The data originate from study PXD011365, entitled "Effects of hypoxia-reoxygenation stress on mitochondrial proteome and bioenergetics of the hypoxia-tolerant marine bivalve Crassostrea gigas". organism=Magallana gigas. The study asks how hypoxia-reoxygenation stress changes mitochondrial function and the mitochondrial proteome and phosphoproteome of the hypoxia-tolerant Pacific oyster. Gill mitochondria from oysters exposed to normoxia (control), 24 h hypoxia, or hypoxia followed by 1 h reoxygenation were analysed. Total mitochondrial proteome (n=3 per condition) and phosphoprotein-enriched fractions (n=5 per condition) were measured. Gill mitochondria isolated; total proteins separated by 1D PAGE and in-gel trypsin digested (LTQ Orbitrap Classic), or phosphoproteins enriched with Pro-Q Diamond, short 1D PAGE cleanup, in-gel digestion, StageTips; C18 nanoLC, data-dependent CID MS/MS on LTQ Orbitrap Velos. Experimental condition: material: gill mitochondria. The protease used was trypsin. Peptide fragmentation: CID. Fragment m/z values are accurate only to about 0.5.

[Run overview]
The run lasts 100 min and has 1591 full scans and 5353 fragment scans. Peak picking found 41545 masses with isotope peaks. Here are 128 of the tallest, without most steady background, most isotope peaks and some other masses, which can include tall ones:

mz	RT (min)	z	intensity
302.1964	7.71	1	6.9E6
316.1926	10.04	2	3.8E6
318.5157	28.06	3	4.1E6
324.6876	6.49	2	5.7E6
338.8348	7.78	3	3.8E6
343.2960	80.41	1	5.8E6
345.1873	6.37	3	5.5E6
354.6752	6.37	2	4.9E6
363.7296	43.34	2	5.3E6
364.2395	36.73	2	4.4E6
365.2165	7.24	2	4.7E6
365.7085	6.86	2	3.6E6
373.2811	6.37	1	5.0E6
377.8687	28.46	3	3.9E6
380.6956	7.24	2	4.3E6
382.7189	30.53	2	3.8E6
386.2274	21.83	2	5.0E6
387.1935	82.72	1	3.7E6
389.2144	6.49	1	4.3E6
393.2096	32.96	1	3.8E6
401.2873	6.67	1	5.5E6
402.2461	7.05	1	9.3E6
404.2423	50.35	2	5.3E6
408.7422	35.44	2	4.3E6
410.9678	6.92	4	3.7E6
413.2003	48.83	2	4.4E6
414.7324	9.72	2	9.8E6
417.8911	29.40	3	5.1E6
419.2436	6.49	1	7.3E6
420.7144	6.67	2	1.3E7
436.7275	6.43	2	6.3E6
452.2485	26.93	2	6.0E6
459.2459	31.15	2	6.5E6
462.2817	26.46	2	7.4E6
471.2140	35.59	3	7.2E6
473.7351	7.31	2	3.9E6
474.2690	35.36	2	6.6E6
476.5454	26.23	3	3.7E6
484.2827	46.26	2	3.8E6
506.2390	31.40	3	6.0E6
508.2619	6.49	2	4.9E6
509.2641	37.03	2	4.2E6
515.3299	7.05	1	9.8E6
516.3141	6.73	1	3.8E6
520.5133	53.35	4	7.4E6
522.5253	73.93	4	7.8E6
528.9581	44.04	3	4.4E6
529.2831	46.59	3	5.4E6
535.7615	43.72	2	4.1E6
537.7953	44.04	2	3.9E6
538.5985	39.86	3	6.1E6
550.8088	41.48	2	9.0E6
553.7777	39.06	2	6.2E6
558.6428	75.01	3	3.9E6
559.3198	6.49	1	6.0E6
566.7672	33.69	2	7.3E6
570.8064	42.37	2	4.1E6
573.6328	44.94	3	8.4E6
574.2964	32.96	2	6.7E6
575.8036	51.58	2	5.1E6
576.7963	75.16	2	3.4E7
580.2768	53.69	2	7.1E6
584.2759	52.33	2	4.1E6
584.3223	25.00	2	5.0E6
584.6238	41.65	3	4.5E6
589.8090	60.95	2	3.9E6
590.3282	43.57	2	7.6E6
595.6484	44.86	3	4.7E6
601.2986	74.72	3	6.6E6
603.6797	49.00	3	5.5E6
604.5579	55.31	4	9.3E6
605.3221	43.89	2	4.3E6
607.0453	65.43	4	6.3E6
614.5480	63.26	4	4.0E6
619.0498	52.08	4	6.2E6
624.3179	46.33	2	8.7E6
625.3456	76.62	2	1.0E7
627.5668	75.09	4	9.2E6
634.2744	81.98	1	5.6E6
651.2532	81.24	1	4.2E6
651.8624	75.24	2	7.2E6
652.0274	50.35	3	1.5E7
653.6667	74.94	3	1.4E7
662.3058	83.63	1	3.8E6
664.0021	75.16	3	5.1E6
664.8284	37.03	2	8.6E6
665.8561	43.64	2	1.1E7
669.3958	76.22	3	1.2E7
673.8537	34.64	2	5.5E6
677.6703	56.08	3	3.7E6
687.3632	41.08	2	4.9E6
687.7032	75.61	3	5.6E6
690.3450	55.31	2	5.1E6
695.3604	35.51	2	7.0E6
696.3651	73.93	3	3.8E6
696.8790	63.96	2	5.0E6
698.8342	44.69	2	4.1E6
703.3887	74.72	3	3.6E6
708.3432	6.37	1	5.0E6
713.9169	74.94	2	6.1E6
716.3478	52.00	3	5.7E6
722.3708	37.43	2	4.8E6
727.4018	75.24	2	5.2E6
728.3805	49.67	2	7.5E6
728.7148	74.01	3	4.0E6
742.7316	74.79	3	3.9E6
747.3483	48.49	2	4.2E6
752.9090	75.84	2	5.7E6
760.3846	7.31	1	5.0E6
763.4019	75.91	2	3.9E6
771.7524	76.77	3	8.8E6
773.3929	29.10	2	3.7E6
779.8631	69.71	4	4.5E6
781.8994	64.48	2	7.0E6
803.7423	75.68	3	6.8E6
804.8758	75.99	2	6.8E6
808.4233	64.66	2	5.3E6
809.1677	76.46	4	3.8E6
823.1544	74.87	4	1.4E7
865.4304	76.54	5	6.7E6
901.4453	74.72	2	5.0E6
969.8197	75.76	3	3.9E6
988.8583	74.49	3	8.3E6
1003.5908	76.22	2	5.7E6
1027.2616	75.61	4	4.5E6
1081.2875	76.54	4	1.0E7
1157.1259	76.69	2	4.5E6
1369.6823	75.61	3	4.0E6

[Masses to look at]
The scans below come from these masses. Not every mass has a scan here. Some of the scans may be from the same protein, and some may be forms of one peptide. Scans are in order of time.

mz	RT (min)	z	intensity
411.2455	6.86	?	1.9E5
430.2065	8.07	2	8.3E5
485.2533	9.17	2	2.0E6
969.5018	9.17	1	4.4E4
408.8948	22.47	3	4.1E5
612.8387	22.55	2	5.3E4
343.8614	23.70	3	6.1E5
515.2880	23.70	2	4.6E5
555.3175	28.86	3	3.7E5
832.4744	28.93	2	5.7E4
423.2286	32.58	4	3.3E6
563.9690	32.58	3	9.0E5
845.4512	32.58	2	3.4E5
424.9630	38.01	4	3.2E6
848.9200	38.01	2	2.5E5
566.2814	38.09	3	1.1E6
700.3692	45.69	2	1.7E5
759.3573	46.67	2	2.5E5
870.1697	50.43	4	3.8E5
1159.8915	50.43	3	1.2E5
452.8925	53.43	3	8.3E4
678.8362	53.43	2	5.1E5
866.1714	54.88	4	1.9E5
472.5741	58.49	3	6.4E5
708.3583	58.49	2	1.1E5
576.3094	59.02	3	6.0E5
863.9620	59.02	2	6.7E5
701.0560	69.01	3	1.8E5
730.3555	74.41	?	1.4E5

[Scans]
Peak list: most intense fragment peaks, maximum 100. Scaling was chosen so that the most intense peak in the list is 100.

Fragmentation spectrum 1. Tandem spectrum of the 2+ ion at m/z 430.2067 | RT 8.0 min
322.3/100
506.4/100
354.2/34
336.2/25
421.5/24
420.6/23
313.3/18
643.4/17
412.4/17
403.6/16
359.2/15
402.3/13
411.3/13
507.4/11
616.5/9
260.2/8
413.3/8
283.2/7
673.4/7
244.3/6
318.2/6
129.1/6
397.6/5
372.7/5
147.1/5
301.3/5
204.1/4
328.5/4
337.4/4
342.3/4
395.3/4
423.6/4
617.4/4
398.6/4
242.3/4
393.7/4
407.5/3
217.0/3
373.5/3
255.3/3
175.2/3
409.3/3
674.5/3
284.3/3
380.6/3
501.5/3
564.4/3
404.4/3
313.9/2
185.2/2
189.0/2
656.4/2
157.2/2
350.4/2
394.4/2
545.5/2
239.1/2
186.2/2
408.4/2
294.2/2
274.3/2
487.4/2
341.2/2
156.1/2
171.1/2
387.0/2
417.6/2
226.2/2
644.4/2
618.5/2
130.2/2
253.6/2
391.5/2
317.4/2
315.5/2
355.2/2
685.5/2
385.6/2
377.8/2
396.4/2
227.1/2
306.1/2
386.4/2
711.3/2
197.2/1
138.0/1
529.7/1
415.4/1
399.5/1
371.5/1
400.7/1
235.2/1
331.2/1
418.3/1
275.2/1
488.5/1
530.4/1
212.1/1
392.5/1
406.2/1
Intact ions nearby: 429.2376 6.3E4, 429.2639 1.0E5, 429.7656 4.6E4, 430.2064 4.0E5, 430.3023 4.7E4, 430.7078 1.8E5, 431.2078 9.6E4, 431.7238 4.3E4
Proposed peptide: SEHPSFR
Conf.: 75%
Alternatives: none of these (25%)
From: Transglutaminase-like domain-containing protein (A0A8W8ILL9, Magallana gigas), if the peptide is right
Fragment ions:
| m/z | ion |
|---|---|
| 175.2 | y1 |
| 322.3 | y2 |
| 409.3 | y3 |
| 506.4 | y4 |
| 643.4 | y5 |
| 354.2 | b3 |
| 157.2 | y1-H2O |
| 313.3 | y5-H2O 2+ |
| 336.2 | b3-H2O |
| 421.5 | prec-H2O 2+ |
| 355.2 | b3 isotope |
| 507.4 | y4 isotope |
| 644.4 | y5 isotope |

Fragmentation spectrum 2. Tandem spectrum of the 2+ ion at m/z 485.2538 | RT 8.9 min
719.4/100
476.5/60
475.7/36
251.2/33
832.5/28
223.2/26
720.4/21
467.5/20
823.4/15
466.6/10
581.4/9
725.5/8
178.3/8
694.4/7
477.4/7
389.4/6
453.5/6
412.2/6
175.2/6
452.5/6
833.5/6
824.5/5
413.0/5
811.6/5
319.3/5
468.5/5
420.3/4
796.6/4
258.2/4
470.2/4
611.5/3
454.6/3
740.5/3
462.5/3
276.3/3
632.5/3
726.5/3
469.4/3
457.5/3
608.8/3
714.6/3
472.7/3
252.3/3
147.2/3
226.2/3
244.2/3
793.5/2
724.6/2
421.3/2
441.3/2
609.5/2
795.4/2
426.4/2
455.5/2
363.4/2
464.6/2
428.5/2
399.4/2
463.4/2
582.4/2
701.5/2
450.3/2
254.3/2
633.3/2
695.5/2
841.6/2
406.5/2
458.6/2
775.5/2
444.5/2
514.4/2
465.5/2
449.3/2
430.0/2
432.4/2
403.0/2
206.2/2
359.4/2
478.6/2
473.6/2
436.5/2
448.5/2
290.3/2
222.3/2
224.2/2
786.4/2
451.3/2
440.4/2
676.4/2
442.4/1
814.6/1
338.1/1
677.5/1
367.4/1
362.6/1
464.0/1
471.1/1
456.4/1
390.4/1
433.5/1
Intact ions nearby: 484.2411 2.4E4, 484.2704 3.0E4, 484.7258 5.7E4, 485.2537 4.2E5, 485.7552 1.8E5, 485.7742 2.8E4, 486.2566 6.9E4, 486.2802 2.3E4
Proposed peptide: HISNELEK
Conf.: 99%
From: Transglutaminase-like domain-containing protein (A0A8W8ILL9, Magallana gigas)
Fragment ions:
| m/z | ion |
|---|---|
| 147.2 | y1 |
| 276.3 | y2 |
| 389.4 | y3 |
| 719.4 | y6 |
| 832.5 | y7 |
| 251.2 | b2 |
| 581.4 | b5 |
| 694.4 | b6 |
| 823.4 | b7 |
| 258.2 | y2-H2O |
| 223.2 | a2 |
| 795.4 | a7 |
| 476.5 | prec-H2O 2+ |
| 390.4 | y3 isotope |
| 582.4 | b5 isotope |
| 695.5 | b6 isotope |
| 720.4 | y6 isotope |
| 824.5 | b7 isotope |
| 833.5 | y7 isotope |

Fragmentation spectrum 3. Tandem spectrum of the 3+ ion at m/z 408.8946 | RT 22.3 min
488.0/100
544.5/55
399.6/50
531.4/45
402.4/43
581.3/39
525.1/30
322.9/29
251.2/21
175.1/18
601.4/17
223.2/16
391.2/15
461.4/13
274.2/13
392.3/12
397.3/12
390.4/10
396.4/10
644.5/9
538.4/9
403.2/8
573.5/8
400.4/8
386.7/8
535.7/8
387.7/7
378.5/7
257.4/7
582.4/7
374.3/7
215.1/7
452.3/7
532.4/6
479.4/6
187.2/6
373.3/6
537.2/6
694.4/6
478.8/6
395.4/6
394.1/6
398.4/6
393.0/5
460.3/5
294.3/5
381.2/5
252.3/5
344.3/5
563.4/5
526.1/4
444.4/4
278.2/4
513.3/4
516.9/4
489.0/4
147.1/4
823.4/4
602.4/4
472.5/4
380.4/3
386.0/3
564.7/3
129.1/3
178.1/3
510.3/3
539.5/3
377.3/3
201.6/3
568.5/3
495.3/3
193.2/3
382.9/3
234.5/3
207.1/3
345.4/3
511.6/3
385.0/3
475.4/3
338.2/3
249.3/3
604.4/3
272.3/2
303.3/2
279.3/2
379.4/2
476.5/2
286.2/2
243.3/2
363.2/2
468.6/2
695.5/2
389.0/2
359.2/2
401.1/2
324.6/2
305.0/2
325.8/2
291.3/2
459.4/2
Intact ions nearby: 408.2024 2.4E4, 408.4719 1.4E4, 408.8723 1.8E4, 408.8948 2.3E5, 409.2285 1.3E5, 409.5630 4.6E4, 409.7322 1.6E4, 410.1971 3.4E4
Compared with scan 2, this peptide measures about 255.17 Da heavier. Shared peaks include scan 2's b2, b5, b6 and b7. Moved by the same mass: scan 2's y1 to 402.4 (y3 here), y2 to 531.4 (y4 here), y3 to 644.5 (y5 here).
Proposed peptide: HISNELEKVR
Conf.: 99%
From: Transglutaminase-like domain-containing protein (A0A8W8ILL9, Magallana gigas)
Fragment ions:
| m/z | ion |
|---|---|
| 175.1 | y1 |
| 274.2 | y2 |
| 402.4 | y3 |
| 531.4 | y4 |
| 644.5 | y5 |
| 322.9 | y5 2+ |
| 488.0 | y8 2+ |
| 544.5 | y9 2+ |
| 251.2 | b2 |
| 338.2 | b3 |
| 452.3 | b4 |
| 581.3 | b5 |
| 694.4 | b6 |
| 823.4 | b7 |
| 223.2 | a2 |
| 403.2 | y3 isotope |
| 532.4 | y4 isotope |
| 582.4 | b5 isotope |
| 695.5 | b6 isotope |

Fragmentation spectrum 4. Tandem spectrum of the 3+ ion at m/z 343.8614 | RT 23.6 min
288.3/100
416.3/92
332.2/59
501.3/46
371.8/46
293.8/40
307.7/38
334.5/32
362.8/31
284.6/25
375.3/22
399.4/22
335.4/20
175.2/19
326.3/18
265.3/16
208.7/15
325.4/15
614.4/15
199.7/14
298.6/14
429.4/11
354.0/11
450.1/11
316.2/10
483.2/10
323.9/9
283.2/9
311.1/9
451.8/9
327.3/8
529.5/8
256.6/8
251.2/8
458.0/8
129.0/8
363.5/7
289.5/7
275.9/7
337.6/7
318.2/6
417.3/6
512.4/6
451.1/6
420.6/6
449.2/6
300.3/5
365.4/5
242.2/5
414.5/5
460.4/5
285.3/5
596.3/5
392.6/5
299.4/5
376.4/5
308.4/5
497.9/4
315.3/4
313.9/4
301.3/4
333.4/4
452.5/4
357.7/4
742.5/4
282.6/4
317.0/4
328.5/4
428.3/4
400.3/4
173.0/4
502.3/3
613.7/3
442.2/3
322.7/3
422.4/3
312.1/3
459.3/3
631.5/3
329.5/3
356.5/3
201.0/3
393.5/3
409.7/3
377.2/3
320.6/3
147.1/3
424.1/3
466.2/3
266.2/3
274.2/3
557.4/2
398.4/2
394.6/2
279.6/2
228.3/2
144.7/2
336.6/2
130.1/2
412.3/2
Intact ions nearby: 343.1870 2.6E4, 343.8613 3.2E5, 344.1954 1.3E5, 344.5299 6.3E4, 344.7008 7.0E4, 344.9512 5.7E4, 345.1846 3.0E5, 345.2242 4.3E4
Proposed peptide: DGKAELQIR
Conf.: 99%
From: Transglutaminase-like domain-containing protein (A0A8W8ILL9, Magallana gigas)
Fragment ions:
| m/z | ion |
|---|---|
| 175.2 | y1 |
| 288.3 | y2 |
| 416.3 | y3 |
| 208.7 | y3 2+ |
| 529.5 | y4 |
| 265.3 | y4 2+ |
| 429.4 | y7 2+ |
| 173.0 | b2 |
| 501.3 | b5 |
| 251.2 | b5 2+ |
| 614.4 | b6 |
| 307.7 | b6 2+ |
| 742.5 | b7 |
| 371.8 | b7 2+ |
| 283.2 | b3-H2O |
| 362.8 | b7-H2O 2+ |
| 417.3 | y3 isotope |
| 502.3 | b5 isotope |

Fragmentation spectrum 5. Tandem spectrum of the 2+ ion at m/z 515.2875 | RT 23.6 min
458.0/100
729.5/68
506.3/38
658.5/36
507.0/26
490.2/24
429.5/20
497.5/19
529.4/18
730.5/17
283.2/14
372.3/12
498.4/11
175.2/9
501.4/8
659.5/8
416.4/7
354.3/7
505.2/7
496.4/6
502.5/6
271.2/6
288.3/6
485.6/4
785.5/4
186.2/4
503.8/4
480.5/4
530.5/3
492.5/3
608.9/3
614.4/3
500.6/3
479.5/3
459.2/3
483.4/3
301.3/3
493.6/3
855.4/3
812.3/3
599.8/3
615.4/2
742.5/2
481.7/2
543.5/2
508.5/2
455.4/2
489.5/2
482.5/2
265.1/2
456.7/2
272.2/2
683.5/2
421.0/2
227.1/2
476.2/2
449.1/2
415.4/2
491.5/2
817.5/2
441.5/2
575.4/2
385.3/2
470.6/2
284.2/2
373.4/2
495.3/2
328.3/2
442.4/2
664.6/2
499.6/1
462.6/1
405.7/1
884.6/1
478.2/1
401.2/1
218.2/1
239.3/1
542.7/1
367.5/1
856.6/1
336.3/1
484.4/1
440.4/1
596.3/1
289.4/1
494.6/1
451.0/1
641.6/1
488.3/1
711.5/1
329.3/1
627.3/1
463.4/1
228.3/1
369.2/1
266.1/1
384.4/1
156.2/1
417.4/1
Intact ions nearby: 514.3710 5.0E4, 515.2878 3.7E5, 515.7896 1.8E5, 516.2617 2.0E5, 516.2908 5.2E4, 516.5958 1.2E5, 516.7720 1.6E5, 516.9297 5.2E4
The same neutral mass as scan 4, in a different charge state and at about the same time. Recurring here: scan 4's b5, b6, b7, y1, y2, y3, y4 and y7 2+.
Proposed peptide: DGKAELQIR
Conf.: 99%
From: Transglutaminase-like domain-containing protein (A0A8W8ILL9, Magallana gigas)
Fragment ions:
| m/z | ion |
|---|---|
| 175.2 | y1 |
| 288.3 | y2 |
| 416.4 | y3 |
| 529.4 | y4 |
| 658.5 | y5 |
| 729.5 | y6 |
| 429.5 | y7 2+ |
| 458.0 | y8 2+ |
| 301.3 | b3 |
| 372.3 | b4 |
| 501.4 | b5 |
| 614.4 | b6 |
| 742.5 | b7 |
| 283.2 | b3-H2O |
| 354.3 | b4-H2O |
| 483.4 | b5-H2O |
| 506.3 | prec-H2O 2+ |
| 373.4 | b4 isotope |
| 417.4 | y3 isotope |
| 530.5 | y4 isotope |
| 659.5 | y5 isotope |
| 730.5 | y6 isotope |

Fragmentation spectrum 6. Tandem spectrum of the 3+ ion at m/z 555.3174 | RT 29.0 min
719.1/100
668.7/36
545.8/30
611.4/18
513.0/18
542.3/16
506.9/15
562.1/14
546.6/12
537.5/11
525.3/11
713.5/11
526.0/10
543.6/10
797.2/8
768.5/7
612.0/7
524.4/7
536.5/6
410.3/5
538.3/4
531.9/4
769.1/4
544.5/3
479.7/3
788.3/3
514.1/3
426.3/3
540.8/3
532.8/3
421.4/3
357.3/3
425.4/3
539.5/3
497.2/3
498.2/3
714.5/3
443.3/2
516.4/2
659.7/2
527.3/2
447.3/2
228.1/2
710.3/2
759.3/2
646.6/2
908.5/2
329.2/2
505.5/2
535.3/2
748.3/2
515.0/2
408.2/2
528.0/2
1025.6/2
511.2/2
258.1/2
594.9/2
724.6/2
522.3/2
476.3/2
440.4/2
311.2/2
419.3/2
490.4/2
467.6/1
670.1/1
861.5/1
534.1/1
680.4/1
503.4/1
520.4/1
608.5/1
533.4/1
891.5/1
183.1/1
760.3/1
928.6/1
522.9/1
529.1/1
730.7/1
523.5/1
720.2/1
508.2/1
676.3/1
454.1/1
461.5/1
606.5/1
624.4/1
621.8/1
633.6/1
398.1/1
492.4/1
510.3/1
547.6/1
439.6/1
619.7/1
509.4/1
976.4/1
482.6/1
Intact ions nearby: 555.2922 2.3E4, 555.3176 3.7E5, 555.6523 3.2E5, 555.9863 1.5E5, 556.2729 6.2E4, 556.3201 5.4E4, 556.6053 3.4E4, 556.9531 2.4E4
Proposed peptide: AGVTNVPPSKPIQVEK
Conf.: 99%
From: a variant or close relative of Transglutaminase-like domain-containing protein (A0A8W8ILL9, Magallana gigas)
Fragment ions:
| m/z | ion |
|---|---|
| 713.5 | y6 |
| 421.4 | y7 2+ |
| 562.1 | y10 2+ |
| 611.4 | y11 2+ |
| 668.7 | y12 2+ |
| 719.1 | y13 2+ |
| 768.5 | y14 2+ |
| 513.0 | y14 3+ |
| 797.2 | y15 2+ |
| 228.1 | b3 |
| 329.2 | b4 |
| 443.3 | b5 |
| 542.3 | b6 |
| 426.3 | b5-NH3 |
| 525.3 | b6-NH3 or b11 2+ |
| 526.0 | y15-H2O 3+ or y15-NH3 3+ |
| 714.5 | y6 isotope |

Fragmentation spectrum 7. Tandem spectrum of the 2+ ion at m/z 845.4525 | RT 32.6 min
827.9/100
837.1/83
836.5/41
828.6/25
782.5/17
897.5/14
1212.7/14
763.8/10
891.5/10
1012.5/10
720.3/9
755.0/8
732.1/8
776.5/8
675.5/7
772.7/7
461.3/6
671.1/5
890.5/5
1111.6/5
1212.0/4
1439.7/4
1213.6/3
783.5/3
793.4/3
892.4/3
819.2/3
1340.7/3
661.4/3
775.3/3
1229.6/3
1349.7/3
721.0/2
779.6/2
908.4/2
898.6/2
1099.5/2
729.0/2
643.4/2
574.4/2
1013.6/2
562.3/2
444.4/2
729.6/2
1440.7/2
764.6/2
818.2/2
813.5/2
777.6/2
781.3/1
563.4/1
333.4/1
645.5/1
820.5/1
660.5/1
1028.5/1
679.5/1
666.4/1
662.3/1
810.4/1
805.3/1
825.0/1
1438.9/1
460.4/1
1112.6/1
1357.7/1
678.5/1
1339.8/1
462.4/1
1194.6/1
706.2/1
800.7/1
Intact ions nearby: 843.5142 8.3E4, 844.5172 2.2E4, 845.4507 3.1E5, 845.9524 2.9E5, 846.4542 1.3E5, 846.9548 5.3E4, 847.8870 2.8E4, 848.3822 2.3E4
Proposed peptide: QVLHTVDDHAIQVSK
Conf.: 99%
From: Transglutaminase-like domain-containing protein (A0A8W8ILL9, Magallana gigas)
Fragment ions:
| m/z | ion |
|---|---|
| 574.4 | y5 |
| 782.5 | y7 |
| 897.5 | y8 |
| 1012.5 | y9 |
| 1111.6 | y10 |
| 1212.7 | y11 |
| 1349.7 | y12 |
| 675.5 | y12 2+ |
| 732.1 | y13 2+ |
| 793.4 | b7 |
| 908.4 | b8 |
| 1229.6 | b11 |
| 1357.7 | b12 |
| 729.0 | b13 2+ |
| 661.4 | b6-NH3 |
| 775.3 | b7-H2O |
| 776.5 | b7-NH3 |
| 890.5 | b8-H2O |
| 891.5 | b8-NH3 |
| 1099.5 | b10-NH3 |
| 1340.7 | b12-NH3 |
| 1439.7 | b13-NH3 |
| 836.5 | prec-H2O 2+ |
| 662.3 | b6-NH3 isotope |
| 777.6 | b7-NH3 isotope |
| 783.5 | y7 isotope |
| 892.4 | b8-NH3 isotope |
| 898.6 | y8 isotope |
| 1013.6 | y9 isotope |
| 1112.6 | y10 isotope |
| 1213.6 | y11 isotope |
| 1440.7 | b13-NH3 isotope |

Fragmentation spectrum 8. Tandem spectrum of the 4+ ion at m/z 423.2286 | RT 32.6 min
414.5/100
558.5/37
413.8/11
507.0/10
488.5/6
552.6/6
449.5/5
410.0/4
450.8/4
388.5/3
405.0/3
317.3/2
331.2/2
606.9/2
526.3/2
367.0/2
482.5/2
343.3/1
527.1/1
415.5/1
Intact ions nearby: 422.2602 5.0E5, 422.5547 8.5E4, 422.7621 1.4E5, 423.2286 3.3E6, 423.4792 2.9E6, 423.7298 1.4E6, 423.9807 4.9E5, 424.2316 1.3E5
Proposed peptide: QVLHTVDDHAIQVSK
Conf.: 90%
From: Transglutaminase-like domain-containing protein (A0A8W8ILL9, Magallana gigas)
Fragment ions:
| m/z | ion |
|---|---|
| 449.5 | y8 2+ |
| 507.0 | y9 2+ |
| 558.5 | b10 2+ |

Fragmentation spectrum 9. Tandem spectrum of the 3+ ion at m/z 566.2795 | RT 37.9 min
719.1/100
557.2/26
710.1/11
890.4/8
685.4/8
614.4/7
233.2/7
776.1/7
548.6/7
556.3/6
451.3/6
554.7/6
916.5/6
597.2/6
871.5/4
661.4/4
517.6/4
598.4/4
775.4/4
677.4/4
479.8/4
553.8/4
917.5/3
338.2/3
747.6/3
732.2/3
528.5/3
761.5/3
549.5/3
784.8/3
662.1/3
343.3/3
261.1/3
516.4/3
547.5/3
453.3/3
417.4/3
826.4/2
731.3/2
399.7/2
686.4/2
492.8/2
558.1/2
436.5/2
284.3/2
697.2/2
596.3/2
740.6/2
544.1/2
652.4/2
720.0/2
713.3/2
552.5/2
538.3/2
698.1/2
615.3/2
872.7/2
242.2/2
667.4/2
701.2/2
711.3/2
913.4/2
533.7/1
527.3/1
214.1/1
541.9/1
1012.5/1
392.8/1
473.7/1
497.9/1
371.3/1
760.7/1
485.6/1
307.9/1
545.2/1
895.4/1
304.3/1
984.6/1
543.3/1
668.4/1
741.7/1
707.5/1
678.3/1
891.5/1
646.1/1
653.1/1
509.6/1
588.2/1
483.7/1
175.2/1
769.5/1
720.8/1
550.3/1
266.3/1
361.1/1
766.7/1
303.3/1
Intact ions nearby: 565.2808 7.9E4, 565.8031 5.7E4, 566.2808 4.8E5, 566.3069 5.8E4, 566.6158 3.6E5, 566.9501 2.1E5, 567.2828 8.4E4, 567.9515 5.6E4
Proposed peptide: FIDEHAISVASQDHK
Conf.: 99%
From: Transglutaminase-like domain-containing protein (A0A8W8ILL9, Magallana gigas)
Fragment ions:
| m/z | ion |
|---|---|
| 284.3 | y2 |
| 614.4 | y5 |
| 685.4 | y6 |
| 871.5 | y8 |
| 436.5 | y8 2+ |
| 528.5 | y10 2+ |
| 661.4 | y12 2+ |
| 719.1 | y13 2+ |
| 775.4 | y14 2+ |
| 261.1 | b2 |
| 826.4 | b7 |
| 596.3 | y5-H2O |
| 710.1 | y13-H2O 2+ |
| 233.2 | a2 |
| 615.3 | y5 isotope |
| 686.4 | y6 isotope |
| 872.7 | y8 isotope |

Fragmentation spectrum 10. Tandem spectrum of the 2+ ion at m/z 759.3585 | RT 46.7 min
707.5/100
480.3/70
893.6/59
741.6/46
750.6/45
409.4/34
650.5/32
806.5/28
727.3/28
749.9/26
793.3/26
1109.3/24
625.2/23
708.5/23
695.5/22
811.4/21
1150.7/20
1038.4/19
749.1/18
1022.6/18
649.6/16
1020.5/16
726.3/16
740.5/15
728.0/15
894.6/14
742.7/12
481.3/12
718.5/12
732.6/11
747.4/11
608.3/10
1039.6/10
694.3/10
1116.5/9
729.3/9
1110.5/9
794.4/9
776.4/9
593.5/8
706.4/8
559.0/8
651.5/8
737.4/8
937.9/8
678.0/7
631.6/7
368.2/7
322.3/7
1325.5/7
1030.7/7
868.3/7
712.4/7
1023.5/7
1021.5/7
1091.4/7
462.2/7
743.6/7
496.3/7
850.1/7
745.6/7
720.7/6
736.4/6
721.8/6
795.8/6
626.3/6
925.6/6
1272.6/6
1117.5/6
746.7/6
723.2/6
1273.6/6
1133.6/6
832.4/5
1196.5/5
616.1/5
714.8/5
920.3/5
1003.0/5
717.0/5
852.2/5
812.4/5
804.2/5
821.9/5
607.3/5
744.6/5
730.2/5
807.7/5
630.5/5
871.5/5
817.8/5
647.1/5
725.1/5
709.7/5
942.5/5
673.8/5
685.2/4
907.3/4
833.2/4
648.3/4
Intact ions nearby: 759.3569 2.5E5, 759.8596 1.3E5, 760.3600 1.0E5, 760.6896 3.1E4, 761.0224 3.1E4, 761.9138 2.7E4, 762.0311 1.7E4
Proposed peptide: YGM(+15.99)QESVGGIASFR
Conf.: 99%
From: Transglutaminase-like domain-containing protein (A0A8W8ILL9, Magallana gigas)
Fragment ions:
| m/z | ion |
|---|---|
| 322.3 | y2 |
| 409.4 | y3 |
| 480.3 | y4 |
| 593.5 | y5 |
| 650.5 | y6 |
| 707.5 | y7 |
| 806.5 | y8 |
| 893.6 | y9 |
| 1022.6 | y10 |
| 1150.7 | y11 |
| 649.6 | y12 2+ |
| 368.2 | b3 |
| 496.3 | b4 |
| 625.2 | b5 |
| 712.4 | b6 |
| 811.4 | b7 |
| 1038.4 | b10 |
| 607.3 | b5-H2O |
| 608.3 | b5-NH3 |
| 694.3 | b6-H2O |
| 793.3 | b7-H2O |
| 1020.5 | b10-H2O |
| 1325.5 | b13-H2O |
| 750.6 | prec-H2O 2+ |
| 481.3 | y4 isotope |
| 626.3 | b5 isotope |
| 651.5 | y6 isotope |
| 708.5 | y7 isotope |
| 807.7 | y8 isotope |
| 812.4 | b7 isotope |
| 894.6 | y9 isotope |
| 1023.5 | y10 isotope |
| 1039.6 | b10 isotope |

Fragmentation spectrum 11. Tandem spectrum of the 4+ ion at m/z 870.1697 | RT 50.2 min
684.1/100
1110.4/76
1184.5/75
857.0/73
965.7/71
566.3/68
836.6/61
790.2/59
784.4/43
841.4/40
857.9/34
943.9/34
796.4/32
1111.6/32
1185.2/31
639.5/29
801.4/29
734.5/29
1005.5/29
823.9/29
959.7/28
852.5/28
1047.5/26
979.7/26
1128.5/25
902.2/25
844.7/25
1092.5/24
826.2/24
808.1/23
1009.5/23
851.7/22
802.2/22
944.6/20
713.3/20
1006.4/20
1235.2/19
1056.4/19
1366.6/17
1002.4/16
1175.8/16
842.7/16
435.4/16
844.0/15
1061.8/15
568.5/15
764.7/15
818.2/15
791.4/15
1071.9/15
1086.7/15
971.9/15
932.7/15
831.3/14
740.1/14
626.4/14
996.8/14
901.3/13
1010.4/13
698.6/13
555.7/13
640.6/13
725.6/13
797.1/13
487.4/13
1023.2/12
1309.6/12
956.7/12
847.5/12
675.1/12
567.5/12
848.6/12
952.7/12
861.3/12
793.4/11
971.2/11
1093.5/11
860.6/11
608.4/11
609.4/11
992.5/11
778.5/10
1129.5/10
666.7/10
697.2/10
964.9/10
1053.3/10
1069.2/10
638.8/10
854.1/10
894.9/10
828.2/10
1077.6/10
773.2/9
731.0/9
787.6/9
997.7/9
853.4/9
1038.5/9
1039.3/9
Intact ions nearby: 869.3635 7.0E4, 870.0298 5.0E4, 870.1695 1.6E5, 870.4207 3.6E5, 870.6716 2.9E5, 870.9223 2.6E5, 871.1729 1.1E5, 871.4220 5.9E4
Proposed peptide: QQGVYSQFATPQGQASQGFTPGTGNVQM(+15.99)PPPQK
Conf.: 90%
From: Transglutaminase-like domain-containing protein (A0A8W8ILL9, Magallana gigas)
Fragment ions:
| m/z | ion |
|---|---|
| 566.3 | y5 |
| 713.3 | y6 |
| 841.4 | y7 |
| 1366.6 | y13 |
| 684.1 | y13 2+ |
| 836.6 | y16 2+ |
| 943.9 | y18 2+ |
| 979.7 | y19 2+ |
| 1235.2 | y24 2+ |
| 1009.5 | b9 |
| 1110.4 | b10 |
| 932.7 | b18 2+ |
| 992.5 | b9-NH3 |
| 1092.5 | b10-H2O |
| 1184.5 | y23 2+ or b23 2+ |
| 567.5 | y5 isotope |
| 1010.4 | b9 isotope |
| 1093.5 | b10-H2O isotope |

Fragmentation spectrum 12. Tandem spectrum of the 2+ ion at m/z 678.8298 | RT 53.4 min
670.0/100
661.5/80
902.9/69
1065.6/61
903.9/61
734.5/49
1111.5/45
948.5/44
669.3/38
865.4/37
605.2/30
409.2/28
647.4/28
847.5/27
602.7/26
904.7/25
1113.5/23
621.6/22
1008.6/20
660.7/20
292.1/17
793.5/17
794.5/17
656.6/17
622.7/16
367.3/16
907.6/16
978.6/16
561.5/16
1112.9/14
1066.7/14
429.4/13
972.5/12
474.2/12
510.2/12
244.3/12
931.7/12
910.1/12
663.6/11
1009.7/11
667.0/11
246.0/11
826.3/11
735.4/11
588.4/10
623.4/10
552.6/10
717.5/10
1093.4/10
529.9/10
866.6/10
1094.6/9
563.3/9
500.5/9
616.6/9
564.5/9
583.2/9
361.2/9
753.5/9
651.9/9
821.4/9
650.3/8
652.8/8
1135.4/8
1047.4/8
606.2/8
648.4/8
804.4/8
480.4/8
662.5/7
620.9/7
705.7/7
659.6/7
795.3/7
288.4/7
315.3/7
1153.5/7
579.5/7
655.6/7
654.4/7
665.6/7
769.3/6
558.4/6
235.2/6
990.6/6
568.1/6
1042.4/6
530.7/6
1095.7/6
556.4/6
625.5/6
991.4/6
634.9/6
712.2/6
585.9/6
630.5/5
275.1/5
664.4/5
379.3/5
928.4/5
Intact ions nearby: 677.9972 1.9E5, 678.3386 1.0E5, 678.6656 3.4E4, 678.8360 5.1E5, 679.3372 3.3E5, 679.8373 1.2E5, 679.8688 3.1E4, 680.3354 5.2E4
Proposed peptide: NMYTISFANAPK
Conf.: 90%
From: Transglutaminase-like domain-containing protein (A0A8W8ILL9, Magallana gigas)
Fragment ions:
| m/z | ion |
|---|---|
| 244.3 | y2 |
| 315.3 | y3 |
| 429.4 | y4 |
| 500.5 | y5 |
| 647.4 | y6 |
| 734.5 | y7 |
| 847.5 | y8 |
| 948.5 | y9 |
| 1111.5 | y10 |
| 556.4 | y10 2+ |
| 409.2 | b3 |
| 510.2 | b4 |
| 623.4 | b5 |
| 928.4 | b8 |
| 1042.4 | b9 |
| 1113.5 | b10 |
| 670.0 | prec-H2O 2+ |
| 648.4 | y6 isotope |
| 735.4 | y7 isotope |

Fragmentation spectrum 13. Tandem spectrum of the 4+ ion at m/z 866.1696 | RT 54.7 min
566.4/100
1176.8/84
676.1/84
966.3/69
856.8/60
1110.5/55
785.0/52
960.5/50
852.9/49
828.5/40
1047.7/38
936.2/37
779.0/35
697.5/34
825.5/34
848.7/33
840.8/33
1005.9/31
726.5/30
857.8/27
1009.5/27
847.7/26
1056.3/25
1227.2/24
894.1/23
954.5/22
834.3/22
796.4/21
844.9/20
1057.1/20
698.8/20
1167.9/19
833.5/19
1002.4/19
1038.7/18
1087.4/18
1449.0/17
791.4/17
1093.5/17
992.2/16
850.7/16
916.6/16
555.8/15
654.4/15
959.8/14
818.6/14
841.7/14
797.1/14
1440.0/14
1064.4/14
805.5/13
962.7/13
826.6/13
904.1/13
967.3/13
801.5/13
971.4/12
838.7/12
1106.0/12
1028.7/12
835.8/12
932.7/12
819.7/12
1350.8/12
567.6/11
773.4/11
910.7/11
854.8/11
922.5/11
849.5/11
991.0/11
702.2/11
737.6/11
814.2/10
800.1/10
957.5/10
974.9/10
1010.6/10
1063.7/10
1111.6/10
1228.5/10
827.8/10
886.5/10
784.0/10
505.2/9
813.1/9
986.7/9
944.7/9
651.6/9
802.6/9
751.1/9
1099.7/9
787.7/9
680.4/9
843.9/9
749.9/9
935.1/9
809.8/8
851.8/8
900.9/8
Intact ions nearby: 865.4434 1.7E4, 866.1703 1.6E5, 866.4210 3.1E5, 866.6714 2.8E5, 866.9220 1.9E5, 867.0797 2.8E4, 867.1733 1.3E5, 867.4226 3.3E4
Against scan 11, the neutral mass is about 16.00 Da lighter. Recurring here: that scan's b9, b10, b18 2+ and y5. Shifted by that mass, divided by the ion's charge: that scan's y6 to 697.5, y7 to 825.5, y13 to 1350.8, y13 2+ to 676.1, y16 2+ to 828.5.
Proposed peptide: QQGVYSQFATPQGQASQGFTPGTGNVQMPPPQK
Conf.: 90%
From: Transglutaminase-like domain-containing protein (A0A8W8ILL9, Magallana gigas)
Fragment ions:
| m/z | ion |
|---|---|
| 566.4 | y5 |
| 697.5 | y6 |
| 825.5 | y7 |
| 1038.7 | y9 |
| 1350.8 | y13 |
| 676.1 | y13 2+ |
| 726.5 | y14 2+ |
| 828.5 | y16 2+ |
| 936.2 | y18 2+ |
| 1176.8 | y23 2+ |
| 1227.2 | y24 2+ |
| 791.4 | b7 |
| 1009.5 | b9 |
| 1110.5 | b10 |
| 904.1 | b17 2+ |
| 932.7 | b18 2+ |
| 1005.9 | b19 2+ |
| 1449.0 | b28 2+ |
| 680.4 | y6-NH3 |
| 773.4 | b7-H2O |
| 1093.5 | b10-NH3 |
| 1047.7 | b20-H2O 2+ |
| 567.6 | y5 isotope |
| 826.6 | y7 isotope |
| 1010.6 | b9 isotope |
| 1111.6 | b10 isotope |

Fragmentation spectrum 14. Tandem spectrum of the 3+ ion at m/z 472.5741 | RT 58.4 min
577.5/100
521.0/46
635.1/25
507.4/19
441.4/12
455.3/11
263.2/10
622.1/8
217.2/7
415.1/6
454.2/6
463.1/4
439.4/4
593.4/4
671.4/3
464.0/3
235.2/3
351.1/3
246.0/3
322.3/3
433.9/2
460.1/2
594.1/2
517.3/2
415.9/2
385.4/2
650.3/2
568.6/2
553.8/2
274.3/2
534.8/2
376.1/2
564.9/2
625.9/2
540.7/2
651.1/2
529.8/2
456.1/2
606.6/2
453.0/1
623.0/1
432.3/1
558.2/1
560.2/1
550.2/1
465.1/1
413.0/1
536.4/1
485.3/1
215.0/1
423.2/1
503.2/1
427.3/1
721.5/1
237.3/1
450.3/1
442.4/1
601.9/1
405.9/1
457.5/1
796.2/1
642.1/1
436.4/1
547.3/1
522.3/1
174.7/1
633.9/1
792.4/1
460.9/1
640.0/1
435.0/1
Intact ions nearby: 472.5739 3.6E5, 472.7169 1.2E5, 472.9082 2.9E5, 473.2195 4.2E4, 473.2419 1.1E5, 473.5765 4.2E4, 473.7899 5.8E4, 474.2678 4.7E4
Proposed peptide: FDIYRDVGQFR
Conf.: 99%
From: Transglutaminase-like domain-containing protein (A0A8W8ILL9, Magallana gigas)
Fragment ions:
| m/z | ion |
|---|---|
| 322.3 | y2 |
| 507.4 | y4 |
| 439.4 | y7 2+ |
| 521.0 | y8 2+ |
| 577.5 | y9 2+ |
| 635.1 | y10 2+ |
| 263.2 | b2 |
| 455.3 | b7 2+ |
| 235.2 | a2 |

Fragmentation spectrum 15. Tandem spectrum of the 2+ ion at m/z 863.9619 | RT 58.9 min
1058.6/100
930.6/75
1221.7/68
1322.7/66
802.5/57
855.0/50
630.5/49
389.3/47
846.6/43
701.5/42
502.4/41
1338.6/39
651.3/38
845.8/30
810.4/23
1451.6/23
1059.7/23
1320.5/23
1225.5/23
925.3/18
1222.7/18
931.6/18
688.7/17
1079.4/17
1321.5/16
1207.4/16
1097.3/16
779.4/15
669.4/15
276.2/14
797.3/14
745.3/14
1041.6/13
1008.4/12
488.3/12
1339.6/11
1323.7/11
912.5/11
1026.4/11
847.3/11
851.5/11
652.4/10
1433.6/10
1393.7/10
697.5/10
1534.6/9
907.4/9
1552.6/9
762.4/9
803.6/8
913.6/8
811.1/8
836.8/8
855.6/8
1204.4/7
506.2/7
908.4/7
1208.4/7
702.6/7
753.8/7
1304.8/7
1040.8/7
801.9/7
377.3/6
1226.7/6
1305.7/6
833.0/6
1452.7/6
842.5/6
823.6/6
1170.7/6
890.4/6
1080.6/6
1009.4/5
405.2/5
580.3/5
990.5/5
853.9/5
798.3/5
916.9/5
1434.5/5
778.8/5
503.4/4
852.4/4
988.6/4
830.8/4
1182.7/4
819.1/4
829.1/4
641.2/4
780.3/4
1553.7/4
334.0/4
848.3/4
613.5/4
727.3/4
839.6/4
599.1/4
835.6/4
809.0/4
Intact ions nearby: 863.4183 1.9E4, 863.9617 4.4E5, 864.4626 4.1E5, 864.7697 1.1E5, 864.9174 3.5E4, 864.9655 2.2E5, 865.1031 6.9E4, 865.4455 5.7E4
Proposed peptide: YGLATYQQTAQILTR
Conf.: 99%
From: Transglutaminase-like domain-containing protein (A0A8W8ILL9, Magallana gigas)
Fragment ions:
| m/z | ion |
|---|---|
| 276.2 | y2 |
| 389.3 | y3 |
| 502.4 | y4 |
| 630.5 | y5 |
| 701.5 | y6 |
| 802.5 | y7 |
| 930.6 | y8 |
| 1058.6 | y9 |
| 1221.7 | y10 |
| 1322.7 | y11 |
| 1393.7 | y12 |
| 697.5 | y12 2+ |
| 405.2 | b4 |
| 506.2 | b5 |
| 669.4 | b6 |
| 797.3 | b7 |
| 925.3 | b8 |
| 1026.4 | b9 |
| 1097.3 | b10 |
| 1225.5 | b11 |
| 1338.6 | b12 |
| 1451.6 | b13 |
| 1552.6 | b14 |
| 912.5 | y8-H2O |
| 1041.6 | y9-NH3 |
| 1304.8 | y11-H2O |
| 488.3 | b5-H2O |
| 651.3 | b6-H2O |
| 779.4 | b7-H2O |
| 907.4 | b8-H2O |
| 1008.4 | b9-H2O |
| 1079.4 | b10-H2O |
| 1433.6 | b13-H2O |
| 377.3 | a4 |
| 855.0 | prec-H2O 2+ |
| 503.4 | y4 isotope |
| 652.4 | b6-H2O isotope |
| 702.6 | y6 isotope |
| 798.3 | b7 isotope |
| 803.6 | y7 isotope |
| 913.6 | y8-H2O isotope |
| 931.6 | y8 isotope |
| 1059.7 | y9 isotope |
| 1222.7 | y10 isotope |
| 1226.7 | b11 isotope |
| 1323.7 | y11 isotope |
| 1339.6 | b12 isotope |
| 1434.5 | b13-H2O isotope |
| 1452.7 | b13 isotope |
| 1553.7 | b14 isotope |

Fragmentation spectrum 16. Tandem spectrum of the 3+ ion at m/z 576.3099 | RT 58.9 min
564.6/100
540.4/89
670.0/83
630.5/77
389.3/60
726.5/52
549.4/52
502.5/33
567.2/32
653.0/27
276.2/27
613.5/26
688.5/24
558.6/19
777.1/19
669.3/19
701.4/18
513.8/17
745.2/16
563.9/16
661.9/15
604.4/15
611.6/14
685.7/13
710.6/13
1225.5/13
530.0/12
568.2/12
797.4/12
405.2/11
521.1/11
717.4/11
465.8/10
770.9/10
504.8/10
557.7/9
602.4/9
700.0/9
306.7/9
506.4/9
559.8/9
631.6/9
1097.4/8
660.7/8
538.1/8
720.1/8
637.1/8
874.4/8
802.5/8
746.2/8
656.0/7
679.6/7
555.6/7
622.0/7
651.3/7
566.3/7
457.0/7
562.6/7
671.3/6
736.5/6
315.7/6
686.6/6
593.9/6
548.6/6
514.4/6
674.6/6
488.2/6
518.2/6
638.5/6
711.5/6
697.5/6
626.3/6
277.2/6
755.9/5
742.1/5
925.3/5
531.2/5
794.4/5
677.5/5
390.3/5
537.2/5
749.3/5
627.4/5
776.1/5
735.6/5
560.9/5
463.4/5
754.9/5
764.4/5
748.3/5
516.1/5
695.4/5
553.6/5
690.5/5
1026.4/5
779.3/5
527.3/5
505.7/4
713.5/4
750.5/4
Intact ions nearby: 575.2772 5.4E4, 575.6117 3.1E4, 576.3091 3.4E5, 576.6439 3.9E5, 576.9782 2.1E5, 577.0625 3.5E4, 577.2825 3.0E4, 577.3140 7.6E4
Same neutral mass as scan 15, in a different charge state and at about the same time. Shared peaks include scan 15's b11, y2, y3, y4, y5, y6, y7 and y12 2+.
Proposed peptide: YGLATYQQTAQILTR
Conf.: 99%
From: Transglutaminase-like domain-containing protein (A0A8W8ILL9, Magallana gigas)
Fragment ions:
| m/z | ion |
|---|---|
| 276.2 | y2 |
| 389.3 | y3 |
| 502.5 | y4 |
| 630.5 | y5 |
| 701.4 | y6 |
| 802.5 | y7 |
| 465.8 | y8 2+ |
| 530.0 | y9 2+ |
| 611.6 | y10 2+ |
| 661.9 | y11 2+ |
| 697.5 | y12 2+ |
| 405.2 | b4 |
| 506.4 | b5 |
| 669.3 | b6 |
| 797.4 | b7 |
| 1026.4 | b9 |
| 513.8 | b9 2+ |
| 549.4 | b10 2+ |
| 1225.5 | b11 |
| 670.0 | b12 2+ |
| 726.5 | b13 2+ |
| 777.1 | b14 2+ |
| 602.4 | y10-H2O 2+ |
| 653.0 | y11-H2O 2+ |
| 745.2 | y13-H2O 2+ |
| 504.8 | b9-H2O 2+ |
| 540.4 | b10-H2O 2+ |
| 604.4 | b11-H2O 2+ |
| 717.4 | b13-H2O 2+ |
| 613.5 | b11 2+ or y5-NH3 |
| 631.6 | y5 isotope |

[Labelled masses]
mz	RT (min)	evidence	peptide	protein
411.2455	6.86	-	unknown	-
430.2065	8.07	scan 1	SEHPSFR (uncertain)	Transglutaminase-like domain-containing protein (A0A8W8ILL9), if the peptide is right
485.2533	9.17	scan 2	HISNELEK	Transglutaminase-like domain-containing protein (A0A8W8ILL9)
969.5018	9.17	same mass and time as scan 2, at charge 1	HISNELEK	Transglutaminase-like domain-containing protein (A0A8W8ILL9)
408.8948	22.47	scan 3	HISNELEKVR	Transglutaminase-like domain-containing protein (A0A8W8ILL9)
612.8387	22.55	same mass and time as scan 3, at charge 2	HISNELEKVR	Transglutaminase-like domain-containing protein (A0A8W8ILL9)
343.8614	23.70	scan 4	DGKAELQIR	Transglutaminase-like domain-containing protein (A0A8W8ILL9)
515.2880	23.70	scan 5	DGKAELQIR	Transglutaminase-like domain-containing protein (A0A8W8ILL9)
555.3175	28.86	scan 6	AGVTNVPPSKPIQVEK	a variant or close relative of Transglutaminase-like domain-containing protein (A0A8W8ILL9)
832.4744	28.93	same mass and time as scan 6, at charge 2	AGVTNVPPSKPIQVEK	a variant or close relative of Transglutaminase-like domain-containing protein (A0A8W8ILL9)
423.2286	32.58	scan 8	QVLHTVDDHAIQVSK	Transglutaminase-like domain-containing protein (A0A8W8ILL9)
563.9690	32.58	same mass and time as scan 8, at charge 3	QVLHTVDDHAIQVSK	Transglutaminase-like domain-containing protein (A0A8W8ILL9)
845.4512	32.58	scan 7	QVLHTVDDHAIQVSK	Transglutaminase-like domain-containing protein (A0A8W8ILL9)
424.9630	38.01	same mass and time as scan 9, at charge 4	FIDEHAISVASQDHK	Transglutaminase-like domain-containing protein (A0A8W8ILL9)
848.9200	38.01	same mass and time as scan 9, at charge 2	FIDEHAISVASQDHK	Transglutaminase-like domain-containing protein (A0A8W8ILL9)
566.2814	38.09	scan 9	FIDEHAISVASQDHK	Transglutaminase-like domain-containing protein (A0A8W8ILL9)
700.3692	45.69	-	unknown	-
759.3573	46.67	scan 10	YGM(+15.99)QESVGGIASFR	Transglutaminase-like domain-containing protein (A0A8W8ILL9)
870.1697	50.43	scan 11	QQGVYSQFATPQGQASQGFTPGTGNVQM(+15.99)PPPQK	Transglutaminase-like domain-containing protein (A0A8W8ILL9)
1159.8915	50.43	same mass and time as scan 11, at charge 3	QQGVYSQFATPQGQASQGFTPGTGNVQM(+15.99)PPPQK	Transglutaminase-like domain-containing protein (A0A8W8ILL9)
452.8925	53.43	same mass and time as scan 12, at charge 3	NMYTISFANAPK	Transglutaminase-like domain-containing protein (A0A8W8ILL9)
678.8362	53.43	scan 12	NMYTISFANAPK	Transglutaminase-like domain-containing protein (A0A8W8ILL9)
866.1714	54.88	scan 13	QQGVYSQFATPQGQASQGFTPGTGNVQMPPPQK	Transglutaminase-like domain-containing protein (A0A8W8ILL9)
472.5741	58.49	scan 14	FDIYRDVGQFR	Transglutaminase-like domain-containing protein (A0A8W8ILL9)
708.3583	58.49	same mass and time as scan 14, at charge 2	FDIYRDVGQFR	Transglutaminase-like domain-containing protein (A0A8W8ILL9)
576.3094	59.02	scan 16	YGLATYQQTAQILTR	Transglutaminase-like domain-containing protein (A0A8W8ILL9)
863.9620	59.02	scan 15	YGLATYQQTAQILTR	Transglutaminase-like domain-containing protein (A0A8W8ILL9)
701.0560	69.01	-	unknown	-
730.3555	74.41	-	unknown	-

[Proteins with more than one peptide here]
- Scans 2, 3, 4, 5, 6, 7, 8, 9, 10, 11, 12, 13, 14, 15 and 16: 11 peptides of Transglutaminase-like domain-containing protein (A0A8W8ILL9, Magallana gigas) or of its close relatives. Scan 1 may belong here too.